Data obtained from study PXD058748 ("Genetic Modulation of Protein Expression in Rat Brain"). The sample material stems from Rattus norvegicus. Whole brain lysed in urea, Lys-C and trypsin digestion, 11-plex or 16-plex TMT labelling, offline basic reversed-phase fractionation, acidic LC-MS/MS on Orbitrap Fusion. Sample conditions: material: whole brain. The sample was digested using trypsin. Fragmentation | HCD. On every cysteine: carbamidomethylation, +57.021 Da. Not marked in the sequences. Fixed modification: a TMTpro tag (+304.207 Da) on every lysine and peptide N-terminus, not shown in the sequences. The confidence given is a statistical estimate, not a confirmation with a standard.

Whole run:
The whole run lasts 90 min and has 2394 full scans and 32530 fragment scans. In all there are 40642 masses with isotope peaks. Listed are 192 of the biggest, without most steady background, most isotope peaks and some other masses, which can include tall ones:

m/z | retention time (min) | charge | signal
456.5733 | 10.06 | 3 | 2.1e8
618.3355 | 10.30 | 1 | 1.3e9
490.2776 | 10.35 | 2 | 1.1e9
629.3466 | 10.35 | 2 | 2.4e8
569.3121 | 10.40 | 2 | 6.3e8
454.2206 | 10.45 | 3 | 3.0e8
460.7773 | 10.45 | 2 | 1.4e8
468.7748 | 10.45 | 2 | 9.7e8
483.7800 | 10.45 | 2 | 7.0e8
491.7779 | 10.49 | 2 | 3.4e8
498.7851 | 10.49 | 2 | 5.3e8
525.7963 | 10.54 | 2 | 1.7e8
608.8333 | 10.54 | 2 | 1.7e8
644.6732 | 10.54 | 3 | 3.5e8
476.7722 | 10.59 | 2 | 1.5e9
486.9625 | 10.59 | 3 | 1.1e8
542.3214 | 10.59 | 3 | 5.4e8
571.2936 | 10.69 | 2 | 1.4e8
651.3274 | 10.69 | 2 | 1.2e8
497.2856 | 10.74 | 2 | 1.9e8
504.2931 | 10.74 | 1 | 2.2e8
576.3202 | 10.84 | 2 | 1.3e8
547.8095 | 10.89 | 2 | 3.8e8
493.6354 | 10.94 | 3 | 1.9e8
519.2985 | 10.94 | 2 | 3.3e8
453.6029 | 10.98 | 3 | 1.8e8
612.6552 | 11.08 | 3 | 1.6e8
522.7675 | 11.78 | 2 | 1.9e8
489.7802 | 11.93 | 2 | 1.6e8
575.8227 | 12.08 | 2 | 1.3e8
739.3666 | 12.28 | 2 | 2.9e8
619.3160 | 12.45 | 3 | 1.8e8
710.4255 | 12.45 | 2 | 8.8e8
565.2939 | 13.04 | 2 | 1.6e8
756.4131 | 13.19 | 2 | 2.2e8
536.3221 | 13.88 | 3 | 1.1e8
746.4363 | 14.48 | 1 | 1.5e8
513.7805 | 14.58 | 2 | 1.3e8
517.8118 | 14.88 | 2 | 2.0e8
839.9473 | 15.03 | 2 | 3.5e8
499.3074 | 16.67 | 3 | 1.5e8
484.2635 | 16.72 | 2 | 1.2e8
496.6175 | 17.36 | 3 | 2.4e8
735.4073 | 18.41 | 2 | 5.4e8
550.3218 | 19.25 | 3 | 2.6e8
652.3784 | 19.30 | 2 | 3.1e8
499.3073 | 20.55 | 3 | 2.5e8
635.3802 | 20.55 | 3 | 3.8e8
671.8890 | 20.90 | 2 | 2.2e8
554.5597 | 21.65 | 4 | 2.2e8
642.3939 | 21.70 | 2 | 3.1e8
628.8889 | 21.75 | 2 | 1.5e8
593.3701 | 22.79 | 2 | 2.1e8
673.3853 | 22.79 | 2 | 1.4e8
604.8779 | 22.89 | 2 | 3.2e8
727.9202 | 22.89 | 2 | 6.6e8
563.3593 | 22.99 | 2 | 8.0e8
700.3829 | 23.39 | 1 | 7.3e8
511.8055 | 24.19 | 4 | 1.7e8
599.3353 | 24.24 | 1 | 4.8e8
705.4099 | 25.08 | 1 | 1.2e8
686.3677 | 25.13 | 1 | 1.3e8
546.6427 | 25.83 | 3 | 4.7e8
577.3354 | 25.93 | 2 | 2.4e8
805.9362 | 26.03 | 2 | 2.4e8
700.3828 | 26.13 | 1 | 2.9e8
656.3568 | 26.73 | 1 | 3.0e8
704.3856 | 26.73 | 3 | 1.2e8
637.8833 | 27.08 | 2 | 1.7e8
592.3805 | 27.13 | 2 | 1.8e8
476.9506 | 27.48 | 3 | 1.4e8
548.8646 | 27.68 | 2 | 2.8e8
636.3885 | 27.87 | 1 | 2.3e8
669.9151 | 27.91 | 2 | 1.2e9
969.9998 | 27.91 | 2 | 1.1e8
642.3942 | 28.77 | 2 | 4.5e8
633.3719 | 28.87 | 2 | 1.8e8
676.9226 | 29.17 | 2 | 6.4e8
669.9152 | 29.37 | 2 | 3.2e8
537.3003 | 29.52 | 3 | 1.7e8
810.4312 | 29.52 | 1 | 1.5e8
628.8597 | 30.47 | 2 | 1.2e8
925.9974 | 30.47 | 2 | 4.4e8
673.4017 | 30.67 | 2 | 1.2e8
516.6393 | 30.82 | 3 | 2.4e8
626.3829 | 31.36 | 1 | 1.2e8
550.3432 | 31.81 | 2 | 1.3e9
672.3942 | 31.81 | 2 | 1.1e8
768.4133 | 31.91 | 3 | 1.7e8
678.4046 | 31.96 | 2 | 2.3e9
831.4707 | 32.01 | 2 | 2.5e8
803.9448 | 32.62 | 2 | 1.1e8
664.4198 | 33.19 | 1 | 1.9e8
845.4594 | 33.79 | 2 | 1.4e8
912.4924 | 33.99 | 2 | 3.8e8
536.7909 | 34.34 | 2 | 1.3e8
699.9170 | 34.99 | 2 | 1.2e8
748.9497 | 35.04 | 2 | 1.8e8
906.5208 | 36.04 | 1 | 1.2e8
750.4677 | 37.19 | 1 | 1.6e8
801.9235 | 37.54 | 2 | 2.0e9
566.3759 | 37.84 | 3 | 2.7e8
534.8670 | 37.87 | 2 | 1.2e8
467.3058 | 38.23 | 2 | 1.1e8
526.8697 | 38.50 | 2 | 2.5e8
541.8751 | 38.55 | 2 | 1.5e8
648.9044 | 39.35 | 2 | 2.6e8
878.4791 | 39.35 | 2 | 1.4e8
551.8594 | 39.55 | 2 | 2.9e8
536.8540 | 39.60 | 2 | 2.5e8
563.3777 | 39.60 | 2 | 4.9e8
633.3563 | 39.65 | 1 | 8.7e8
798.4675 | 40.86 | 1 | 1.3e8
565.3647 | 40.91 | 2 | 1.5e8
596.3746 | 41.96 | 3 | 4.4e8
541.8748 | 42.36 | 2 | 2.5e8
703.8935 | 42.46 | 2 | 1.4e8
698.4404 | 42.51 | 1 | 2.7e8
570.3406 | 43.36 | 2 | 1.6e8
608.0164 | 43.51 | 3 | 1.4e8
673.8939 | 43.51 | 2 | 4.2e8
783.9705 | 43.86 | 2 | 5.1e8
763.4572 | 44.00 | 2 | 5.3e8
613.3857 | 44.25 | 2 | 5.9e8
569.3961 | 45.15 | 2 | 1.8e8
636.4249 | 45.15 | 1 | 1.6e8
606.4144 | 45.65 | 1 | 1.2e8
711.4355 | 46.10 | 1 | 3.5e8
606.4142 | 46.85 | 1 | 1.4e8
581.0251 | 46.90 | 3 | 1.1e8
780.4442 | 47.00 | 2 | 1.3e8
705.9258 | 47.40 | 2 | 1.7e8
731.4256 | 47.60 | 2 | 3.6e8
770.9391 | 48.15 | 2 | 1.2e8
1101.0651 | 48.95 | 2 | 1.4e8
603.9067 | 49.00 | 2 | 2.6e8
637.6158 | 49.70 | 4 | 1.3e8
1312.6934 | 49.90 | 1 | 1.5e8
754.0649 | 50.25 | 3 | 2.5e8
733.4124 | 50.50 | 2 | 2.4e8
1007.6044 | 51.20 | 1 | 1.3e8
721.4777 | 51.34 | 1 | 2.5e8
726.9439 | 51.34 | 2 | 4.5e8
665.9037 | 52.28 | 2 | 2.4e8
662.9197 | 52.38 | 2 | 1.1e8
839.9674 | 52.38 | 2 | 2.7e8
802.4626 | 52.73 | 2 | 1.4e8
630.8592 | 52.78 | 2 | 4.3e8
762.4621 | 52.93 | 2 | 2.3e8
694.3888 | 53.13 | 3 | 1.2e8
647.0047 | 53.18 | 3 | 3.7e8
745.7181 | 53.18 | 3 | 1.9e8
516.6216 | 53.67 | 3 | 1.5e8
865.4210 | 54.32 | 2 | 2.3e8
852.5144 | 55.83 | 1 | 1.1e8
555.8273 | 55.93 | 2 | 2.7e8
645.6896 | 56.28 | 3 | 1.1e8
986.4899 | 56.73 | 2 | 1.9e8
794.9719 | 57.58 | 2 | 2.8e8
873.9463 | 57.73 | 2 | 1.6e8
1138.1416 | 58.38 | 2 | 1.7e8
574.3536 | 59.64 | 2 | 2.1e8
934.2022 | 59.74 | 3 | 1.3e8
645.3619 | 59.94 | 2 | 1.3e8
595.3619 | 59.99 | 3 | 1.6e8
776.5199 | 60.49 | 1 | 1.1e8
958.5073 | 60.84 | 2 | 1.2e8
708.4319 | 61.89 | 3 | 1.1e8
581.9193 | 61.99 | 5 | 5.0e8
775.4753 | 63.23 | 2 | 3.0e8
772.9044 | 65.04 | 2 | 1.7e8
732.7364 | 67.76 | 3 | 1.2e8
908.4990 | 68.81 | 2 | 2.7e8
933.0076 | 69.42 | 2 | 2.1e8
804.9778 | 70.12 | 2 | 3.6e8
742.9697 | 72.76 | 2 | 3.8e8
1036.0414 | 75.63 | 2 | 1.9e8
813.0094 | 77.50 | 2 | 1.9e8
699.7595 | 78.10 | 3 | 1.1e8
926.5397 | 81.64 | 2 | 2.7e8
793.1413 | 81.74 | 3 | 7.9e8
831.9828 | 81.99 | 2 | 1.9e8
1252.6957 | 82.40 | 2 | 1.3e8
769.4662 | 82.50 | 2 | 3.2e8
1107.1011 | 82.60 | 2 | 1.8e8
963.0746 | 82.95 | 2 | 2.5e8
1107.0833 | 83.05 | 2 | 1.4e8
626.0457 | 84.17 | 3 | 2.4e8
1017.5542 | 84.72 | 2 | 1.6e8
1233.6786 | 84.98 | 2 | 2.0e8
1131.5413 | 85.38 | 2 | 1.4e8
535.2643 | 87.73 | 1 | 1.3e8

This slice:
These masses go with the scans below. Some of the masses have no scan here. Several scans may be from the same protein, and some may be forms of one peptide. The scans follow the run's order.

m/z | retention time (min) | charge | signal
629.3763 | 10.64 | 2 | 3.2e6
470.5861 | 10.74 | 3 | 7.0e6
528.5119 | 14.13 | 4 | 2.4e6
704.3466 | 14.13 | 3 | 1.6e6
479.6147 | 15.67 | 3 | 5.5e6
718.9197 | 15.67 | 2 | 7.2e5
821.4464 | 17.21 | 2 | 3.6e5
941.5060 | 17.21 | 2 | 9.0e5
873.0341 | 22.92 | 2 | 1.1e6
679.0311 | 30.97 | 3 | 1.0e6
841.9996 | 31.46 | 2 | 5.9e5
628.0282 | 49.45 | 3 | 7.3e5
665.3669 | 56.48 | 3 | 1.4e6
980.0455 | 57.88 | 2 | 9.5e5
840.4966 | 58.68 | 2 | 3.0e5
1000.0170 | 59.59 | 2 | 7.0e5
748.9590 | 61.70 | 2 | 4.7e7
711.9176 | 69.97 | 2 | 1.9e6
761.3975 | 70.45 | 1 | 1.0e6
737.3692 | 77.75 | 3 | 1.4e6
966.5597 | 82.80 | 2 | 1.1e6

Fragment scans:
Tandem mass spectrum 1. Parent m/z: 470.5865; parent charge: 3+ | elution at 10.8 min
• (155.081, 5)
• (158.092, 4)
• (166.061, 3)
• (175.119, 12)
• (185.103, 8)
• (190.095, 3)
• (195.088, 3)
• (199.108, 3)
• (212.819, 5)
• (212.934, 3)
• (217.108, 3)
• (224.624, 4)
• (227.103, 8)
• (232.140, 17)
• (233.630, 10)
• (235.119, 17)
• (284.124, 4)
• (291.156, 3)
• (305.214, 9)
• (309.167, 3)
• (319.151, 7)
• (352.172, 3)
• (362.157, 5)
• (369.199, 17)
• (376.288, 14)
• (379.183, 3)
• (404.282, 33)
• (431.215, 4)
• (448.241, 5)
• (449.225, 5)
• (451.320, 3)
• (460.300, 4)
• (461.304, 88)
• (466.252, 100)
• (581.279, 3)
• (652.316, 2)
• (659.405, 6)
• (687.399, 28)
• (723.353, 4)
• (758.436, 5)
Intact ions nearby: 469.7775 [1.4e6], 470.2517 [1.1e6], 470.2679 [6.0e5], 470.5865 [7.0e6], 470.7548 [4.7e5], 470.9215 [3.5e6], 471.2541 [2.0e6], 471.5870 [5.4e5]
Peptide: VGPEAADPHGR
Confidence in the match: 99%
Protein: Synaptotagmin-3 (Syt3, P40748)
Peak assignments:
m/z 155.081: internal-GP
m/z 158.092: y1-NH3
m/z 175.119: y1
m/z 185.103: y3++
m/z 195.088: internal-HG
m/z 199.108: internal-PE-CO
m/z 227.103: internal-PE
m/z 232.140: y2
m/z 233.630: y4++
m/z 235.119: internal-PH
m/z 284.124: internal-GPE
m/z 305.214: tag ion
m/z 352.172: y3-NH3
m/z 369.199: y3
m/z 376.288: a1
m/z 404.282: b1
m/z 448.241: y4-H2O
m/z 449.225: y4-NH3
m/z 461.304: b2
m/z 466.252: y4
m/z 581.279: y5
m/z 652.316: y6
m/z 659.405: a4
m/z 687.399: b4
m/z 723.353: y7
m/z 758.436: b5

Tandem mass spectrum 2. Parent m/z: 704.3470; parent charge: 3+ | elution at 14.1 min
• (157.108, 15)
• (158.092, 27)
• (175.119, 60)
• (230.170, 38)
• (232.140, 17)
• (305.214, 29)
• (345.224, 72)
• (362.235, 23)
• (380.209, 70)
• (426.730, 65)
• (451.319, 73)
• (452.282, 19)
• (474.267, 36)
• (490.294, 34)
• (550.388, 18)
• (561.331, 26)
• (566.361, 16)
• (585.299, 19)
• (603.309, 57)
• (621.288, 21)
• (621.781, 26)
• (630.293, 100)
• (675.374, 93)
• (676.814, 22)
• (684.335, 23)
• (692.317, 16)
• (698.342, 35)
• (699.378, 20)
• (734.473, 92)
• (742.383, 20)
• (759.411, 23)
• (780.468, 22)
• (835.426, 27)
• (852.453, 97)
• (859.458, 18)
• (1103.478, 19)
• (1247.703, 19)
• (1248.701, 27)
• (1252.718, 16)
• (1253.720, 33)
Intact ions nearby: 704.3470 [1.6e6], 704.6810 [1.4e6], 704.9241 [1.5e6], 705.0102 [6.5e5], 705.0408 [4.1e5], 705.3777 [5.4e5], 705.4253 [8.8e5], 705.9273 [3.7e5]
Peptide: FREDCPQDREELGR
Confidence in the match: 99%
Protein: FAD-linked sulfhydryl oxidase ALR (Gfer, Q63042)
Peak assignments:
m/z 157.108: y1-H2O
m/z 158.092: y1-NH3
m/z 175.119: y1
m/z 232.140: y2
m/z 305.214: tag ion
m/z 345.224: y3
m/z 380.209: y6++
m/z 426.730: b4++
m/z 452.282: b1
m/z 474.267: y4
m/z 585.299: y5-H2O
m/z 603.309: y5
m/z 621.288: y10-H2O++
m/z 621.781: y10-NH3++
m/z 630.293: y10++
m/z 676.814: b8++
m/z 698.342: p-H2O+++
m/z 742.383: y6-NH3
m/z 759.411: y6
m/z 835.426: b4-NH3
m/z 852.453: b4

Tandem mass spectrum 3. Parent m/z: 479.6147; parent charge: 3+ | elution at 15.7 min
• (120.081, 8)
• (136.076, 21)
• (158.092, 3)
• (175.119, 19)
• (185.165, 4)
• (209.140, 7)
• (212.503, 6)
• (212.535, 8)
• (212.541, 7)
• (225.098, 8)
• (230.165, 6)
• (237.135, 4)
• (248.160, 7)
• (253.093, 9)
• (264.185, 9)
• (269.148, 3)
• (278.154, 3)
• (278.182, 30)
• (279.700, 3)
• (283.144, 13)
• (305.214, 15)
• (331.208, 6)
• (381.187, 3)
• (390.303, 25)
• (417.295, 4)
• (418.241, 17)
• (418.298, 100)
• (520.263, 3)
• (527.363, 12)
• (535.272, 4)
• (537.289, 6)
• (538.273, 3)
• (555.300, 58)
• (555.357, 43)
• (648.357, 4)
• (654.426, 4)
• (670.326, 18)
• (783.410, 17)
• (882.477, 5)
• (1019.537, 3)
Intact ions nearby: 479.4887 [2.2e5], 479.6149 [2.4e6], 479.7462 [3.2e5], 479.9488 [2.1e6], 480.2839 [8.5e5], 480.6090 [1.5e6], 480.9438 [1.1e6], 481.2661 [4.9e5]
Peptide: IHVIDHSGVR
Confidence in the match: 99%
Protein: Tubulin-folding cofactor B (Tbcb, Q1RP74)
Peak assignments:
m/z 158.092: y1-NH3
m/z 175.119: y1
m/z 209.140: internal-HV-CO
m/z 225.098: internal-HS
m/z 237.135: internal-HV
m/z 253.093: internal-DH
m/z 269.148: y5-H2O++
m/z 278.154: y5++
m/z 278.182: b2++
m/z 305.214: tag ion
m/z 331.208: y3
m/z 381.187: internal-HSGV
m/z 390.303: a1
m/z 418.241: y4
m/z 418.298: b1
m/z 527.363: a2
m/z 537.289: y5-H2O
m/z 538.273: y5-NH3
m/z 555.300: y5
m/z 555.357: b2
m/z 654.426: b3
m/z 670.326: y6
m/z 783.410: y7
m/z 882.477: y8
m/z 1019.537: y9

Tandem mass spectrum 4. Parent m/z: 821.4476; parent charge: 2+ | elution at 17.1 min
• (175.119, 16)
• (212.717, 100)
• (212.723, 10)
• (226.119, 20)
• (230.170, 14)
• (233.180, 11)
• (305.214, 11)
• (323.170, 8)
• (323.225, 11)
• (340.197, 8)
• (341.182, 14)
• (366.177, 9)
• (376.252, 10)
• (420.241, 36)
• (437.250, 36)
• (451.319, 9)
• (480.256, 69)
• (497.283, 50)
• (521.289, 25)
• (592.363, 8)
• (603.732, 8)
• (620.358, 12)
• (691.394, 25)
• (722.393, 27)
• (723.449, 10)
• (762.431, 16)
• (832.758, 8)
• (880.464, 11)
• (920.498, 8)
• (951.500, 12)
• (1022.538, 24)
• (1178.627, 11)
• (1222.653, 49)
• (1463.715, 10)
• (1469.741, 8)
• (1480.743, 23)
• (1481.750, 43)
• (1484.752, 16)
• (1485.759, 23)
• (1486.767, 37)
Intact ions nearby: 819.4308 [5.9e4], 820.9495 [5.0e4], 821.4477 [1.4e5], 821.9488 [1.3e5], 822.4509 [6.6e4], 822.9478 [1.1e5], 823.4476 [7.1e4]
Peptide: DTVAAGTPQPPQR
Confidence in the match: 99%
Protein: Transcription factor 20 (Tcf20, A0A8I5YBI4)
Peak assignments:
m/z 175.119: y1
m/z 226.119: internal-PQ
m/z 305.214: tag ion
m/z 323.170: internal-PQP
m/z 420.241: b1
m/z 480.256: y4-NH3
m/z 497.283: y4
m/z 521.289: b2
m/z 592.363: a3
m/z 620.358: b3
m/z 691.394: b4
m/z 722.393: y6
m/z 762.431: b5
m/z 880.464: y8
m/z 920.498: b7
m/z 951.500: y9
m/z 1022.538: y10
m/z 1222.653: y12

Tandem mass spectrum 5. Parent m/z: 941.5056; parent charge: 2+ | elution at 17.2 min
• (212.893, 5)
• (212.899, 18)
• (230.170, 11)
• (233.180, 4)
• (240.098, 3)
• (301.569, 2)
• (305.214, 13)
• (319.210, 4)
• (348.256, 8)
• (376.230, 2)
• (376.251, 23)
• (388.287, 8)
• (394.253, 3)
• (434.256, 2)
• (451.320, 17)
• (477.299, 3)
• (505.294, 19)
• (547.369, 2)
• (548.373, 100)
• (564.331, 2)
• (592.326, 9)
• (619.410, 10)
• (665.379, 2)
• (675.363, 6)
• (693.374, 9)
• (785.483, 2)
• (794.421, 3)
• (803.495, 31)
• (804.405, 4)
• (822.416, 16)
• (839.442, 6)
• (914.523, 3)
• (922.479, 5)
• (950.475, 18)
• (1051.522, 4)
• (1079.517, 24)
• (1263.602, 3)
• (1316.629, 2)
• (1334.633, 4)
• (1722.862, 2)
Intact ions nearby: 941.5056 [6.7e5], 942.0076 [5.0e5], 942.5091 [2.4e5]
Peptide: AESTEQEPSAPK
Confidence in the match: 99%
Protein: Cleavage and polyadenylation specific factor 1 (Cpsf1, A0A0G2JYV2)
Peak assignments:
m/z 305.214: tag ion
m/z 348.256: a1
m/z 376.251: b1
m/z 451.320: y1
m/z 477.299: a2
m/z 505.294: b2
m/z 548.373: y2
m/z 564.331: a3
m/z 592.326: b3
m/z 619.410: y3
m/z 665.379: a4
m/z 675.363: b4-H2O
m/z 693.374: b4
m/z 785.483: y5-H2O
m/z 794.421: a5
m/z 803.495: y5
m/z 804.405: b5-H2O
m/z 822.416: b5
m/z 914.523: y6-H2O
m/z 922.479: a6
m/z 950.475: b6
m/z 1051.522: a7
m/z 1079.517: b7
m/z 1263.602: b9
m/z 1316.629: b10-H2O
m/z 1334.633: b10

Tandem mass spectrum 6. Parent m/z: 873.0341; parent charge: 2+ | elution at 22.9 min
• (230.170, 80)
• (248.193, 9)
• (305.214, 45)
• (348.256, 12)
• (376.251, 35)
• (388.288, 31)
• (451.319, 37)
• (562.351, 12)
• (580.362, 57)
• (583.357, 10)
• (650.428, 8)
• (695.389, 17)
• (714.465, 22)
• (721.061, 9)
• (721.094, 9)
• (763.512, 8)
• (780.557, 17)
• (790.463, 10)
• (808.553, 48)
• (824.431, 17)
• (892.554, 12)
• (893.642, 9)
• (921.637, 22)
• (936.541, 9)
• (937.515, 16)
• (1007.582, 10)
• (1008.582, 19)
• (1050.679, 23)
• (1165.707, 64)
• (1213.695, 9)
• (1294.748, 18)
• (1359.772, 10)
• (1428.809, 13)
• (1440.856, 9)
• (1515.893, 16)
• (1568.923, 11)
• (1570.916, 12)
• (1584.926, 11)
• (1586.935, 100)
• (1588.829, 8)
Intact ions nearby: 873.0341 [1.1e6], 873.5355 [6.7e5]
Peptide: AKIEDEK
Confidence in the match: 99%
Protein: Nucleosome assembly protein 1-like 1 (Nap1l1, Q9Z2G8)
Peak assignments:
m/z 305.214: tag ion
m/z 348.256: a1
m/z 376.251: b1
m/z 451.319: y1
m/z 562.351: y2-H2O
m/z 580.362: y2
m/z 583.357: b5++
m/z 695.389: y3
m/z 780.557: a2
m/z 790.463: internal-KIED
m/z 808.553: b2
m/z 824.431: y4
m/z 893.642: a3
m/z 921.637: b3
m/z 937.515: y5
m/z 1050.679: b4
m/z 1165.707: b5
m/z 1294.748: b6

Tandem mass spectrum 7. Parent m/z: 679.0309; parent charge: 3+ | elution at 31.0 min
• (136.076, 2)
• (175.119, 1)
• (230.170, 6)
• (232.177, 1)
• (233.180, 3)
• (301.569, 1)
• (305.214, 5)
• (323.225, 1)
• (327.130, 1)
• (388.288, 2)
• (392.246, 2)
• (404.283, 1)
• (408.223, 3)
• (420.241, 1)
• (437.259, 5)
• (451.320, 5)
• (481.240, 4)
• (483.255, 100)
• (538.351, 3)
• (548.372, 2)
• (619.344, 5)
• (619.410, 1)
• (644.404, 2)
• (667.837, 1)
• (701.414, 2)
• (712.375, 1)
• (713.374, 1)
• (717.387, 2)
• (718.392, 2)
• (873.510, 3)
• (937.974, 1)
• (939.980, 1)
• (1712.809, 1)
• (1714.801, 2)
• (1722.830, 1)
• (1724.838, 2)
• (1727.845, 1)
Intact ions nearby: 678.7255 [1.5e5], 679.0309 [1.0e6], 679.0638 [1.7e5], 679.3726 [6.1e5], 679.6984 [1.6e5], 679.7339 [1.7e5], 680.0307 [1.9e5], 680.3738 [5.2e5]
Peptide: SIRPDNMSEYSK
Confidence in the match: 90%
Protein: Histone deacetylase 1 (Hdac1, Q4QQW4)
Peak assignments:
m/z 136.076: immonium Y
m/z 305.214: tag ion
m/z 392.246: b1
m/z 437.259: b5++
m/z 451.320: y1
m/z 538.351: y2
m/z 644.404: b3-NH3
m/z 667.837: b9++
m/z 701.414: y3
m/z 873.510: b5

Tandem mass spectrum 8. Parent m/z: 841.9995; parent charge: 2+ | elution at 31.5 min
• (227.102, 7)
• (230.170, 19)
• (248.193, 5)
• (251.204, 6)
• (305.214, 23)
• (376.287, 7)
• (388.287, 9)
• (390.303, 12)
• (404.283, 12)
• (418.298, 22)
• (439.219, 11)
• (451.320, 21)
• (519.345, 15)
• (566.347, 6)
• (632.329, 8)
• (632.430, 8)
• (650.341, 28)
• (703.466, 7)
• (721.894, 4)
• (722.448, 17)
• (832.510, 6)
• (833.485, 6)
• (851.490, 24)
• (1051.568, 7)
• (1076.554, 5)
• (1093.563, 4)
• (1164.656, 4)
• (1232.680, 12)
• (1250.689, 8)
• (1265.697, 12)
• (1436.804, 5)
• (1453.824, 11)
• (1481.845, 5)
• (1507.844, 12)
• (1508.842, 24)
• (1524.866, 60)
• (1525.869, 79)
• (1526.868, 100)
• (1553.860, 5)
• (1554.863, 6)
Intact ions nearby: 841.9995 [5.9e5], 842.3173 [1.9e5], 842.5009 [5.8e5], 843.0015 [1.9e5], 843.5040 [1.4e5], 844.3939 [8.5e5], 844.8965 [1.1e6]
Peptide: LTIAEERDK
Confidence in the match: 99%
Protein: Small ribosomal subunit protein eS4 (Rps4x, P62703)
Peak assignments:
m/z 305.214: tag ion
m/z 390.303: a1
m/z 418.298: b1
m/z 451.320: y1
m/z 519.345: b2
m/z 566.347: y2
m/z 632.430: b3
m/z 703.466: b4
m/z 722.448: y3
m/z 832.510: b5
m/z 833.485: p-NH3++
m/z 851.490: y4
m/z 1051.568: y6
m/z 1164.656: y7
m/z 1232.680: b8
m/z 1265.697: y8

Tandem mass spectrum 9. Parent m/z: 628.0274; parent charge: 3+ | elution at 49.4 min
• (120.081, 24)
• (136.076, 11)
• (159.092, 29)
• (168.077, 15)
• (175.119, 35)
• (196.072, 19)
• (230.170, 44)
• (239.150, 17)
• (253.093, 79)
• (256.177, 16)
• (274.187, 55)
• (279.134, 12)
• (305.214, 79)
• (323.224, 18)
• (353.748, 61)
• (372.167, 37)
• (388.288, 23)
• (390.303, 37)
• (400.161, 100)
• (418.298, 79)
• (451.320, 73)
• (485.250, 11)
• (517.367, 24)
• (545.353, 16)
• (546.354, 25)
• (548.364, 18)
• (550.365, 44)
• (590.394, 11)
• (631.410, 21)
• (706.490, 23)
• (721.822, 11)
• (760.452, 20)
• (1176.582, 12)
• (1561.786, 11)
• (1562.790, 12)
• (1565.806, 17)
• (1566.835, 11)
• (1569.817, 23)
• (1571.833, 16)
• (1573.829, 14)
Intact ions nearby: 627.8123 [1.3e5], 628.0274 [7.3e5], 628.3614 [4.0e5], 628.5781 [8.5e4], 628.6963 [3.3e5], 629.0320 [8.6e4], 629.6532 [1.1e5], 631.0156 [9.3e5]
Peptide: IVNEWDDVRK
Confidence in the match: 99%
Protein: Ecotropic viral integration site 5 (Evi5, A0A8I5ZM01)
Peak assignments:
m/z 159.092: immonium W
m/z 305.214: tag ion
m/z 353.748: y3++
m/z 390.303: a1
m/z 418.298: b1
m/z 451.320: y1
m/z 517.367: b2
m/z 590.394: y2-NH3
m/z 631.410: b3
m/z 706.490: y3
m/z 760.452: b4
m/z 1176.582: b7

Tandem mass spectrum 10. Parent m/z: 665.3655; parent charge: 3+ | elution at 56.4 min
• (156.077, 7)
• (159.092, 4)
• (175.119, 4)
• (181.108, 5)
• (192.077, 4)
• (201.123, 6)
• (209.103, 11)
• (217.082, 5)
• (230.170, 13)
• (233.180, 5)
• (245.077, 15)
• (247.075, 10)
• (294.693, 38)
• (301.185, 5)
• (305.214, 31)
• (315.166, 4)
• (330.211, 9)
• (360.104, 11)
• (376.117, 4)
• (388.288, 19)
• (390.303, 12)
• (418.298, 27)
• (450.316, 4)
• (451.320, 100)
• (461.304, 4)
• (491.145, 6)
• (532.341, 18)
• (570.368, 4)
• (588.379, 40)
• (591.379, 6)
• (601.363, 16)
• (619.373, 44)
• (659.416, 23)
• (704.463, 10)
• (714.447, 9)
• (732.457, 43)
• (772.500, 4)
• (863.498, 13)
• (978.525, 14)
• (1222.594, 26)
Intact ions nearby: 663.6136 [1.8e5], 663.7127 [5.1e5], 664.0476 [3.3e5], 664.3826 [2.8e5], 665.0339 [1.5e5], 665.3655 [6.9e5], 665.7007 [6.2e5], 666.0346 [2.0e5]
Peptide: INSLMDEDIAHK
Confidence in the match: 99%
Protein: Glutamate receptor ionotropic, delta-1 (Grid1, Q62640)
Peak assignments:
m/z 181.108: internal-AH-CO
m/z 201.123: internal-SL
m/z 209.103: internal-AH
m/z 217.082: internal-DE-CO
m/z 245.077: internal-DE
m/z 247.075: internal-MD
m/z 294.693: y2++
m/z 305.214: tag ion
m/z 315.166: internal-NSL
m/z 330.211: y3++
m/z 360.104: internal-DED
m/z 376.117: internal-MDE
m/z 390.303: a1
m/z 418.298: b1
m/z 451.320: y1
m/z 491.145: internal-MDED
m/z 532.341: b2
m/z 570.368: y2-H2O
m/z 588.379: y2
m/z 591.379: a3
m/z 601.363: b3-H2O
m/z 619.373: b3
m/z 659.416: y3
m/z 704.463: a4
m/z 714.447: b4-H2O
m/z 732.457: b4
m/z 772.500: y4
m/z 863.498: b5
m/z 978.525: b6
m/z 1222.594: b8

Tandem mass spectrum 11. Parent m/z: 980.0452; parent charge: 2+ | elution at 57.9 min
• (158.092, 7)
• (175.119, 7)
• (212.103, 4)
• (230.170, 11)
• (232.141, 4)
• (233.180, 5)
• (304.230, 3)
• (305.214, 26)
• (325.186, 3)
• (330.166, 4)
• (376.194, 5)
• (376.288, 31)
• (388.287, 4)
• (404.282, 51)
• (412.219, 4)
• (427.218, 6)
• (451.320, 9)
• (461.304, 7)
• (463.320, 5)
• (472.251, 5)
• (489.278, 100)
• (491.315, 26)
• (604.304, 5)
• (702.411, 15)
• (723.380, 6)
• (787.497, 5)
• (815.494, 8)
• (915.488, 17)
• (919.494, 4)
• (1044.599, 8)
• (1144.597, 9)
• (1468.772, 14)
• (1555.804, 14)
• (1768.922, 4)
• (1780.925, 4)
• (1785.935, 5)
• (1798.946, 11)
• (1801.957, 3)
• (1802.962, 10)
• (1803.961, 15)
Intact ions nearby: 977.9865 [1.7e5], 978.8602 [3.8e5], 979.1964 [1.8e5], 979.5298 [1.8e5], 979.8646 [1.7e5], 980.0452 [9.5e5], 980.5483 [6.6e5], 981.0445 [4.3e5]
Peptide: VSPNITQPTLDLGSGR
Confidence in the match: 99%
Protein: Polynucleotide 5'-hydroxyl-kinase NOL9 (Nol9, A0A8I5YBW7)
Peak assignments:
m/z 158.092: y1-NH3
m/z 175.119: y1
m/z 212.103: internal-PN
m/z 232.141: y2
m/z 305.214: tag ion
m/z 325.186: internal-PNI
m/z 330.166: internal-TLD
m/z 376.194: y4
m/z 376.288: a1
m/z 404.282: b1
m/z 412.219: internal-SPNI
m/z 427.218: internal-PTLD
m/z 463.320: a2
m/z 472.251: y5-NH3
m/z 489.278: y5
m/z 491.315: b2
m/z 604.304: y6
m/z 702.411: b4
m/z 787.497: a5
m/z 815.494: b5
m/z 915.488: y9
m/z 1044.599: b7
m/z 1144.597: y11
m/z 1468.772: y14
m/z 1555.804: y15

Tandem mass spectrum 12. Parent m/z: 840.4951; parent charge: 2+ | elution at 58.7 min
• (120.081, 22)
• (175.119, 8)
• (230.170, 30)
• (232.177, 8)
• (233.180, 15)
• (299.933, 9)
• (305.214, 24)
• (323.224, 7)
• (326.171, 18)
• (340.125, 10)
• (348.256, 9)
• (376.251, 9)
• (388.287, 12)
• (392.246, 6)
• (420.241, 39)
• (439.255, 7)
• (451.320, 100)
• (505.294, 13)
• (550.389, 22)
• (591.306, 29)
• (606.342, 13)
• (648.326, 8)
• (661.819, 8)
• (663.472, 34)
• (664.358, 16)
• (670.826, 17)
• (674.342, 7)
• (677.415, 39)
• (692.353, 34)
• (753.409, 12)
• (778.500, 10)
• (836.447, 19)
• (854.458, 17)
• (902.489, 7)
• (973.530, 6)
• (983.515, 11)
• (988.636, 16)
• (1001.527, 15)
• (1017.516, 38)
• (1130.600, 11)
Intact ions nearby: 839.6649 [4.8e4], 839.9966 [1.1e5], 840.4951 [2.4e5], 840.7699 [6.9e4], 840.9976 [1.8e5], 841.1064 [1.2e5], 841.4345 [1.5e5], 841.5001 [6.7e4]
Peptide: DGNTPLDLVK
Confidence in the match: 99%
Protein: Poly [ADP-ribose] polymerase (Tnks, A0ABK0LGN7)
Peak assignments:
m/z 305.214: tag ion
m/z 326.171: internal-PLD
m/z 392.246: a1
m/z 420.241: b1
m/z 439.255: internal-PLDL
m/z 451.320: y1
m/z 550.389: y2
m/z 591.306: b3
m/z 663.472: y3
m/z 664.358: a4
m/z 674.342: b4-H2O
m/z 692.353: b4
m/z 778.500: y4
m/z 902.489: b6
m/z 988.636: y6
m/z 1017.516: b7
m/z 1130.600: b8

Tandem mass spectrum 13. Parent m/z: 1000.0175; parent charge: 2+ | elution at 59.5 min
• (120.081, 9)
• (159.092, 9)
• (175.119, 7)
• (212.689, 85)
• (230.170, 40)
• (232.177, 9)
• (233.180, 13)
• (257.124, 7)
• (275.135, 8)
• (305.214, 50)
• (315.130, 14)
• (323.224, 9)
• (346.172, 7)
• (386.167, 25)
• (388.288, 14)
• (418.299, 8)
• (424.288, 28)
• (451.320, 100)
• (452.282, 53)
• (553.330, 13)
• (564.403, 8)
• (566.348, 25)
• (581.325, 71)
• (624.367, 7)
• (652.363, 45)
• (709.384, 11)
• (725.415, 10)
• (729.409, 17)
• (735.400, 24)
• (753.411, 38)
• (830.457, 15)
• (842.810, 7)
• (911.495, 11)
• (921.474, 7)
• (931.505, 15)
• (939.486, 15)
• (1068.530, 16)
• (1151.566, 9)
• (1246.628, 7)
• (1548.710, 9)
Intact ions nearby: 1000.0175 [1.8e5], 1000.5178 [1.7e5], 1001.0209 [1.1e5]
Peptide: FEATWETTYDK
Confidence in the match: 99%
Protein: Adhesion G protein-coupled receptor L2 (Adgrl2, O88923)
Peak assignments:
m/z 120.081: immonium F
m/z 159.092: immonium W
m/z 305.214: tag ion
m/z 424.288: a1
m/z 451.320: y1
m/z 452.282: b1
m/z 553.330: a2
m/z 566.348: y2
m/z 581.325: b2
m/z 624.367: a3
m/z 652.363: b3
m/z 725.415: a4
m/z 729.409: y3
m/z 735.400: b4-H2O
m/z 753.411: b4
m/z 830.457: y4
m/z 911.495: a5
m/z 921.474: b5-H2O
m/z 931.505: y5
m/z 939.486: b5
m/z 1068.530: b6
m/z 1151.566: b7-H2O
m/z 1246.628: y7
m/z 1548.710: b10

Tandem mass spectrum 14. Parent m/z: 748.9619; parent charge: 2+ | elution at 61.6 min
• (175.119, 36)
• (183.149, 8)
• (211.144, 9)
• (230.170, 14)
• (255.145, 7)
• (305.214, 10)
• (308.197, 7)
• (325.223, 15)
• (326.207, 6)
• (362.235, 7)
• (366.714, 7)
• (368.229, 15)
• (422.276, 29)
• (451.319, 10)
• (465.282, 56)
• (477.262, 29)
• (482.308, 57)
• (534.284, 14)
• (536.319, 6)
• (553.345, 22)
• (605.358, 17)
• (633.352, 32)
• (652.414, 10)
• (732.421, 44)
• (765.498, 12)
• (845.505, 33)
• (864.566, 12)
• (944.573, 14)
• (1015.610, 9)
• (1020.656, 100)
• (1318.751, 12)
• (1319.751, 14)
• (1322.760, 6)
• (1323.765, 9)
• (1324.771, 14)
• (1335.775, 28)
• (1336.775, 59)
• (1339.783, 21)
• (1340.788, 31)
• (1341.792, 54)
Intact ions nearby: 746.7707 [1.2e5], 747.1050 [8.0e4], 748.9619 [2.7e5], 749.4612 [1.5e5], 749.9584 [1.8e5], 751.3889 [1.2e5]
Peptide: GDGVVLVAPPLR
Confidence in the match: 99%
Protein: U6 snRNA-associated Sm-like protein LSm3 (Lsm3, A6IBA3)
Peak assignments:
m/z 175.119: y1
m/z 183.149: internal-PL-CO
m/z 211.144: internal-PL
m/z 305.214: tag ion
m/z 308.197: internal-PPL
m/z 362.235: b1
m/z 368.229: y3-NH3
m/z 465.282: y4-NH3
m/z 477.262: b2
m/z 482.308: y4
m/z 534.284: b3
m/z 536.319: y5-NH3
m/z 553.345: y5
m/z 605.358: a4
m/z 633.352: b4
m/z 652.414: y6
m/z 732.421: b5
m/z 765.498: y7
m/z 845.505: b6
m/z 864.566: y8
m/z 944.573: b7
m/z 1015.610: b8
m/z 1020.656: y10

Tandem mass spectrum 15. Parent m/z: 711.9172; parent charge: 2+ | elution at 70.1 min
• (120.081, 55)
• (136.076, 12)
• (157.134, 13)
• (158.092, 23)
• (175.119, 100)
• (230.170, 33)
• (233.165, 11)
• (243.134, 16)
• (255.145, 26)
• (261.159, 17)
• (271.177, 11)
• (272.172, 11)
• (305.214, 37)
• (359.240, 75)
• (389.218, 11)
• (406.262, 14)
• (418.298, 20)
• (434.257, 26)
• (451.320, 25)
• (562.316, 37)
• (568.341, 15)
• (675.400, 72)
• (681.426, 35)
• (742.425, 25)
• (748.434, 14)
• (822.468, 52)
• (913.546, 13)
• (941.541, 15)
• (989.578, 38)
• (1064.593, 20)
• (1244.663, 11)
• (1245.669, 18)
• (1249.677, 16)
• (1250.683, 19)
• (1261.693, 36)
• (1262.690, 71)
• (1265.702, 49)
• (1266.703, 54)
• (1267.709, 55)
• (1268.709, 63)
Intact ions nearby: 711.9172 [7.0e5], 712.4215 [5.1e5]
Peptide: EQLFLEAIR
Confidence in the match: 99%
Protein: IgG receptor FcRn large subunit p51 (Fcgrt, P13599)
Peak assignments:
m/z 120.081: immonium F
m/z 158.092: y1-NH3
m/z 175.119: y1
m/z 233.165: internal-LF-CO
m/z 243.134: internal-LE
m/z 261.159: internal-LF
m/z 271.177: y2-NH3
m/z 305.214: tag ion
m/z 359.240: y3
m/z 389.218: internal-QLF
m/z 406.262: a1
m/z 434.257: b1
m/z 562.316: b2
m/z 675.400: b3
m/z 748.434: y6
m/z 822.468: b4
m/z 989.578: y8
m/z 1064.593: b6

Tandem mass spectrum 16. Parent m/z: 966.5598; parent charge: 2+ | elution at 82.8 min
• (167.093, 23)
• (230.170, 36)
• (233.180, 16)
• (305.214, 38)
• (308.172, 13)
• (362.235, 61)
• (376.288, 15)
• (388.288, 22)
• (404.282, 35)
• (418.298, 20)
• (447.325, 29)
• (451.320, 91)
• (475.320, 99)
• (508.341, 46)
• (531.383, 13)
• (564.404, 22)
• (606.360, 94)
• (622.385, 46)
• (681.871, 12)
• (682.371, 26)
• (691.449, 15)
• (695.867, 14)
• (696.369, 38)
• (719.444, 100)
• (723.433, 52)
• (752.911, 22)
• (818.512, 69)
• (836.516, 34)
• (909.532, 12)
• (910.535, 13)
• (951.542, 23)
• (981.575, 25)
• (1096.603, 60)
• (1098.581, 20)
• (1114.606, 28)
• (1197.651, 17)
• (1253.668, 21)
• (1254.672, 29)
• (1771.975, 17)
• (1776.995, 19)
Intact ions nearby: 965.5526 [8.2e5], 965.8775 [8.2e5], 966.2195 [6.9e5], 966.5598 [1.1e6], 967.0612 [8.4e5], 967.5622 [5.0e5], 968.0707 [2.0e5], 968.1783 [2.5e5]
Peptide: GIMLVYDITNGK
Confidence in the match: 99%
Protein: Ras-related protein Rab-10 (Rab10, P35281)
Peak assignments:
m/z 305.214: tag ion
m/z 362.235: b1
m/z 447.325: a2
m/z 451.320: y1
m/z 475.320: b2
m/z 508.341: y2
m/z 606.360: b3
m/z 622.385: y3
m/z 691.449: a4
m/z 719.444: b4
m/z 723.433: y4
m/z 818.512: b5
m/z 836.516: y5
m/z 951.542: y6
m/z 981.575: b6
m/z 1096.603: b7
m/z 1114.606: y7

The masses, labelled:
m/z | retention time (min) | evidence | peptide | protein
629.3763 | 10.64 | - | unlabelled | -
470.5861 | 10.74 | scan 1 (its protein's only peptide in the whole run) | VGPEAADPHGR | Syt3 (rests on one peptide)
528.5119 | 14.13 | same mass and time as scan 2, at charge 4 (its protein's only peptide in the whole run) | FREDCPQDREELGR | Gfer (rests on one peptide)
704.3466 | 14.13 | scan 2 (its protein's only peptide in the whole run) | FREDCPQDREELGR | Gfer (rests on one peptide)
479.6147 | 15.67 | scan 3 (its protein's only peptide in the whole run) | IHVIDHSGVR | Tbcb (rests on one peptide)
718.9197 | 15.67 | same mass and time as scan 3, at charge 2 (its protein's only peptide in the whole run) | IHVIDHSGVR | Tbcb (rests on one peptide)
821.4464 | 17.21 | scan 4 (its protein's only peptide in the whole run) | DTVAAGTPQPPQR | Tcf20 (rests on one peptide)
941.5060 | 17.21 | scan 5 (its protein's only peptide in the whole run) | AESTEQEPSAPK | Cpsf1 (rests on one peptide)
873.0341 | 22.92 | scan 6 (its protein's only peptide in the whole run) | AKIEDEK | Nap1l1 (rests on one peptide)
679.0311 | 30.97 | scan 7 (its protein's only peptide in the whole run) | SIRPDNMSEYSK | Hdac1 (rests on one peptide)
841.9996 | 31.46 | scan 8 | LTIAEERDK | Rps4x
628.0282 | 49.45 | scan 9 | IVNEWDDVRK | Evi5
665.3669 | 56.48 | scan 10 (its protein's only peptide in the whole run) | INSLMDEDIAHK | Grid1 (rests on one peptide)
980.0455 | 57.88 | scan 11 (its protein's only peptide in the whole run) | VSPNITQPTLDLGSGR | Nol9 (rests on one peptide)
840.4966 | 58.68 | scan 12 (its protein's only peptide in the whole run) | DGNTPLDLVK | Tnks (rests on one peptide)
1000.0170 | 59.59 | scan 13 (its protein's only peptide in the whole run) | FEATWETTYDK | Adgrl2 (rests on one peptide)
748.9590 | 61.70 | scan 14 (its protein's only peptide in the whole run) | GDGVVLVAPPLR | Lsm3 (rests on one peptide)
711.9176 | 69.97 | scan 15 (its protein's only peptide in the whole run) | EQLFLEAIR | Fcgrt (rests on one peptide)
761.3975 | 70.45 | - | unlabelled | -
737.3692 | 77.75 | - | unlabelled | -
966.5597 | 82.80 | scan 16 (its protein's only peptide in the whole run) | GIMLVYDITNGK | Rab10 (rests on one peptide)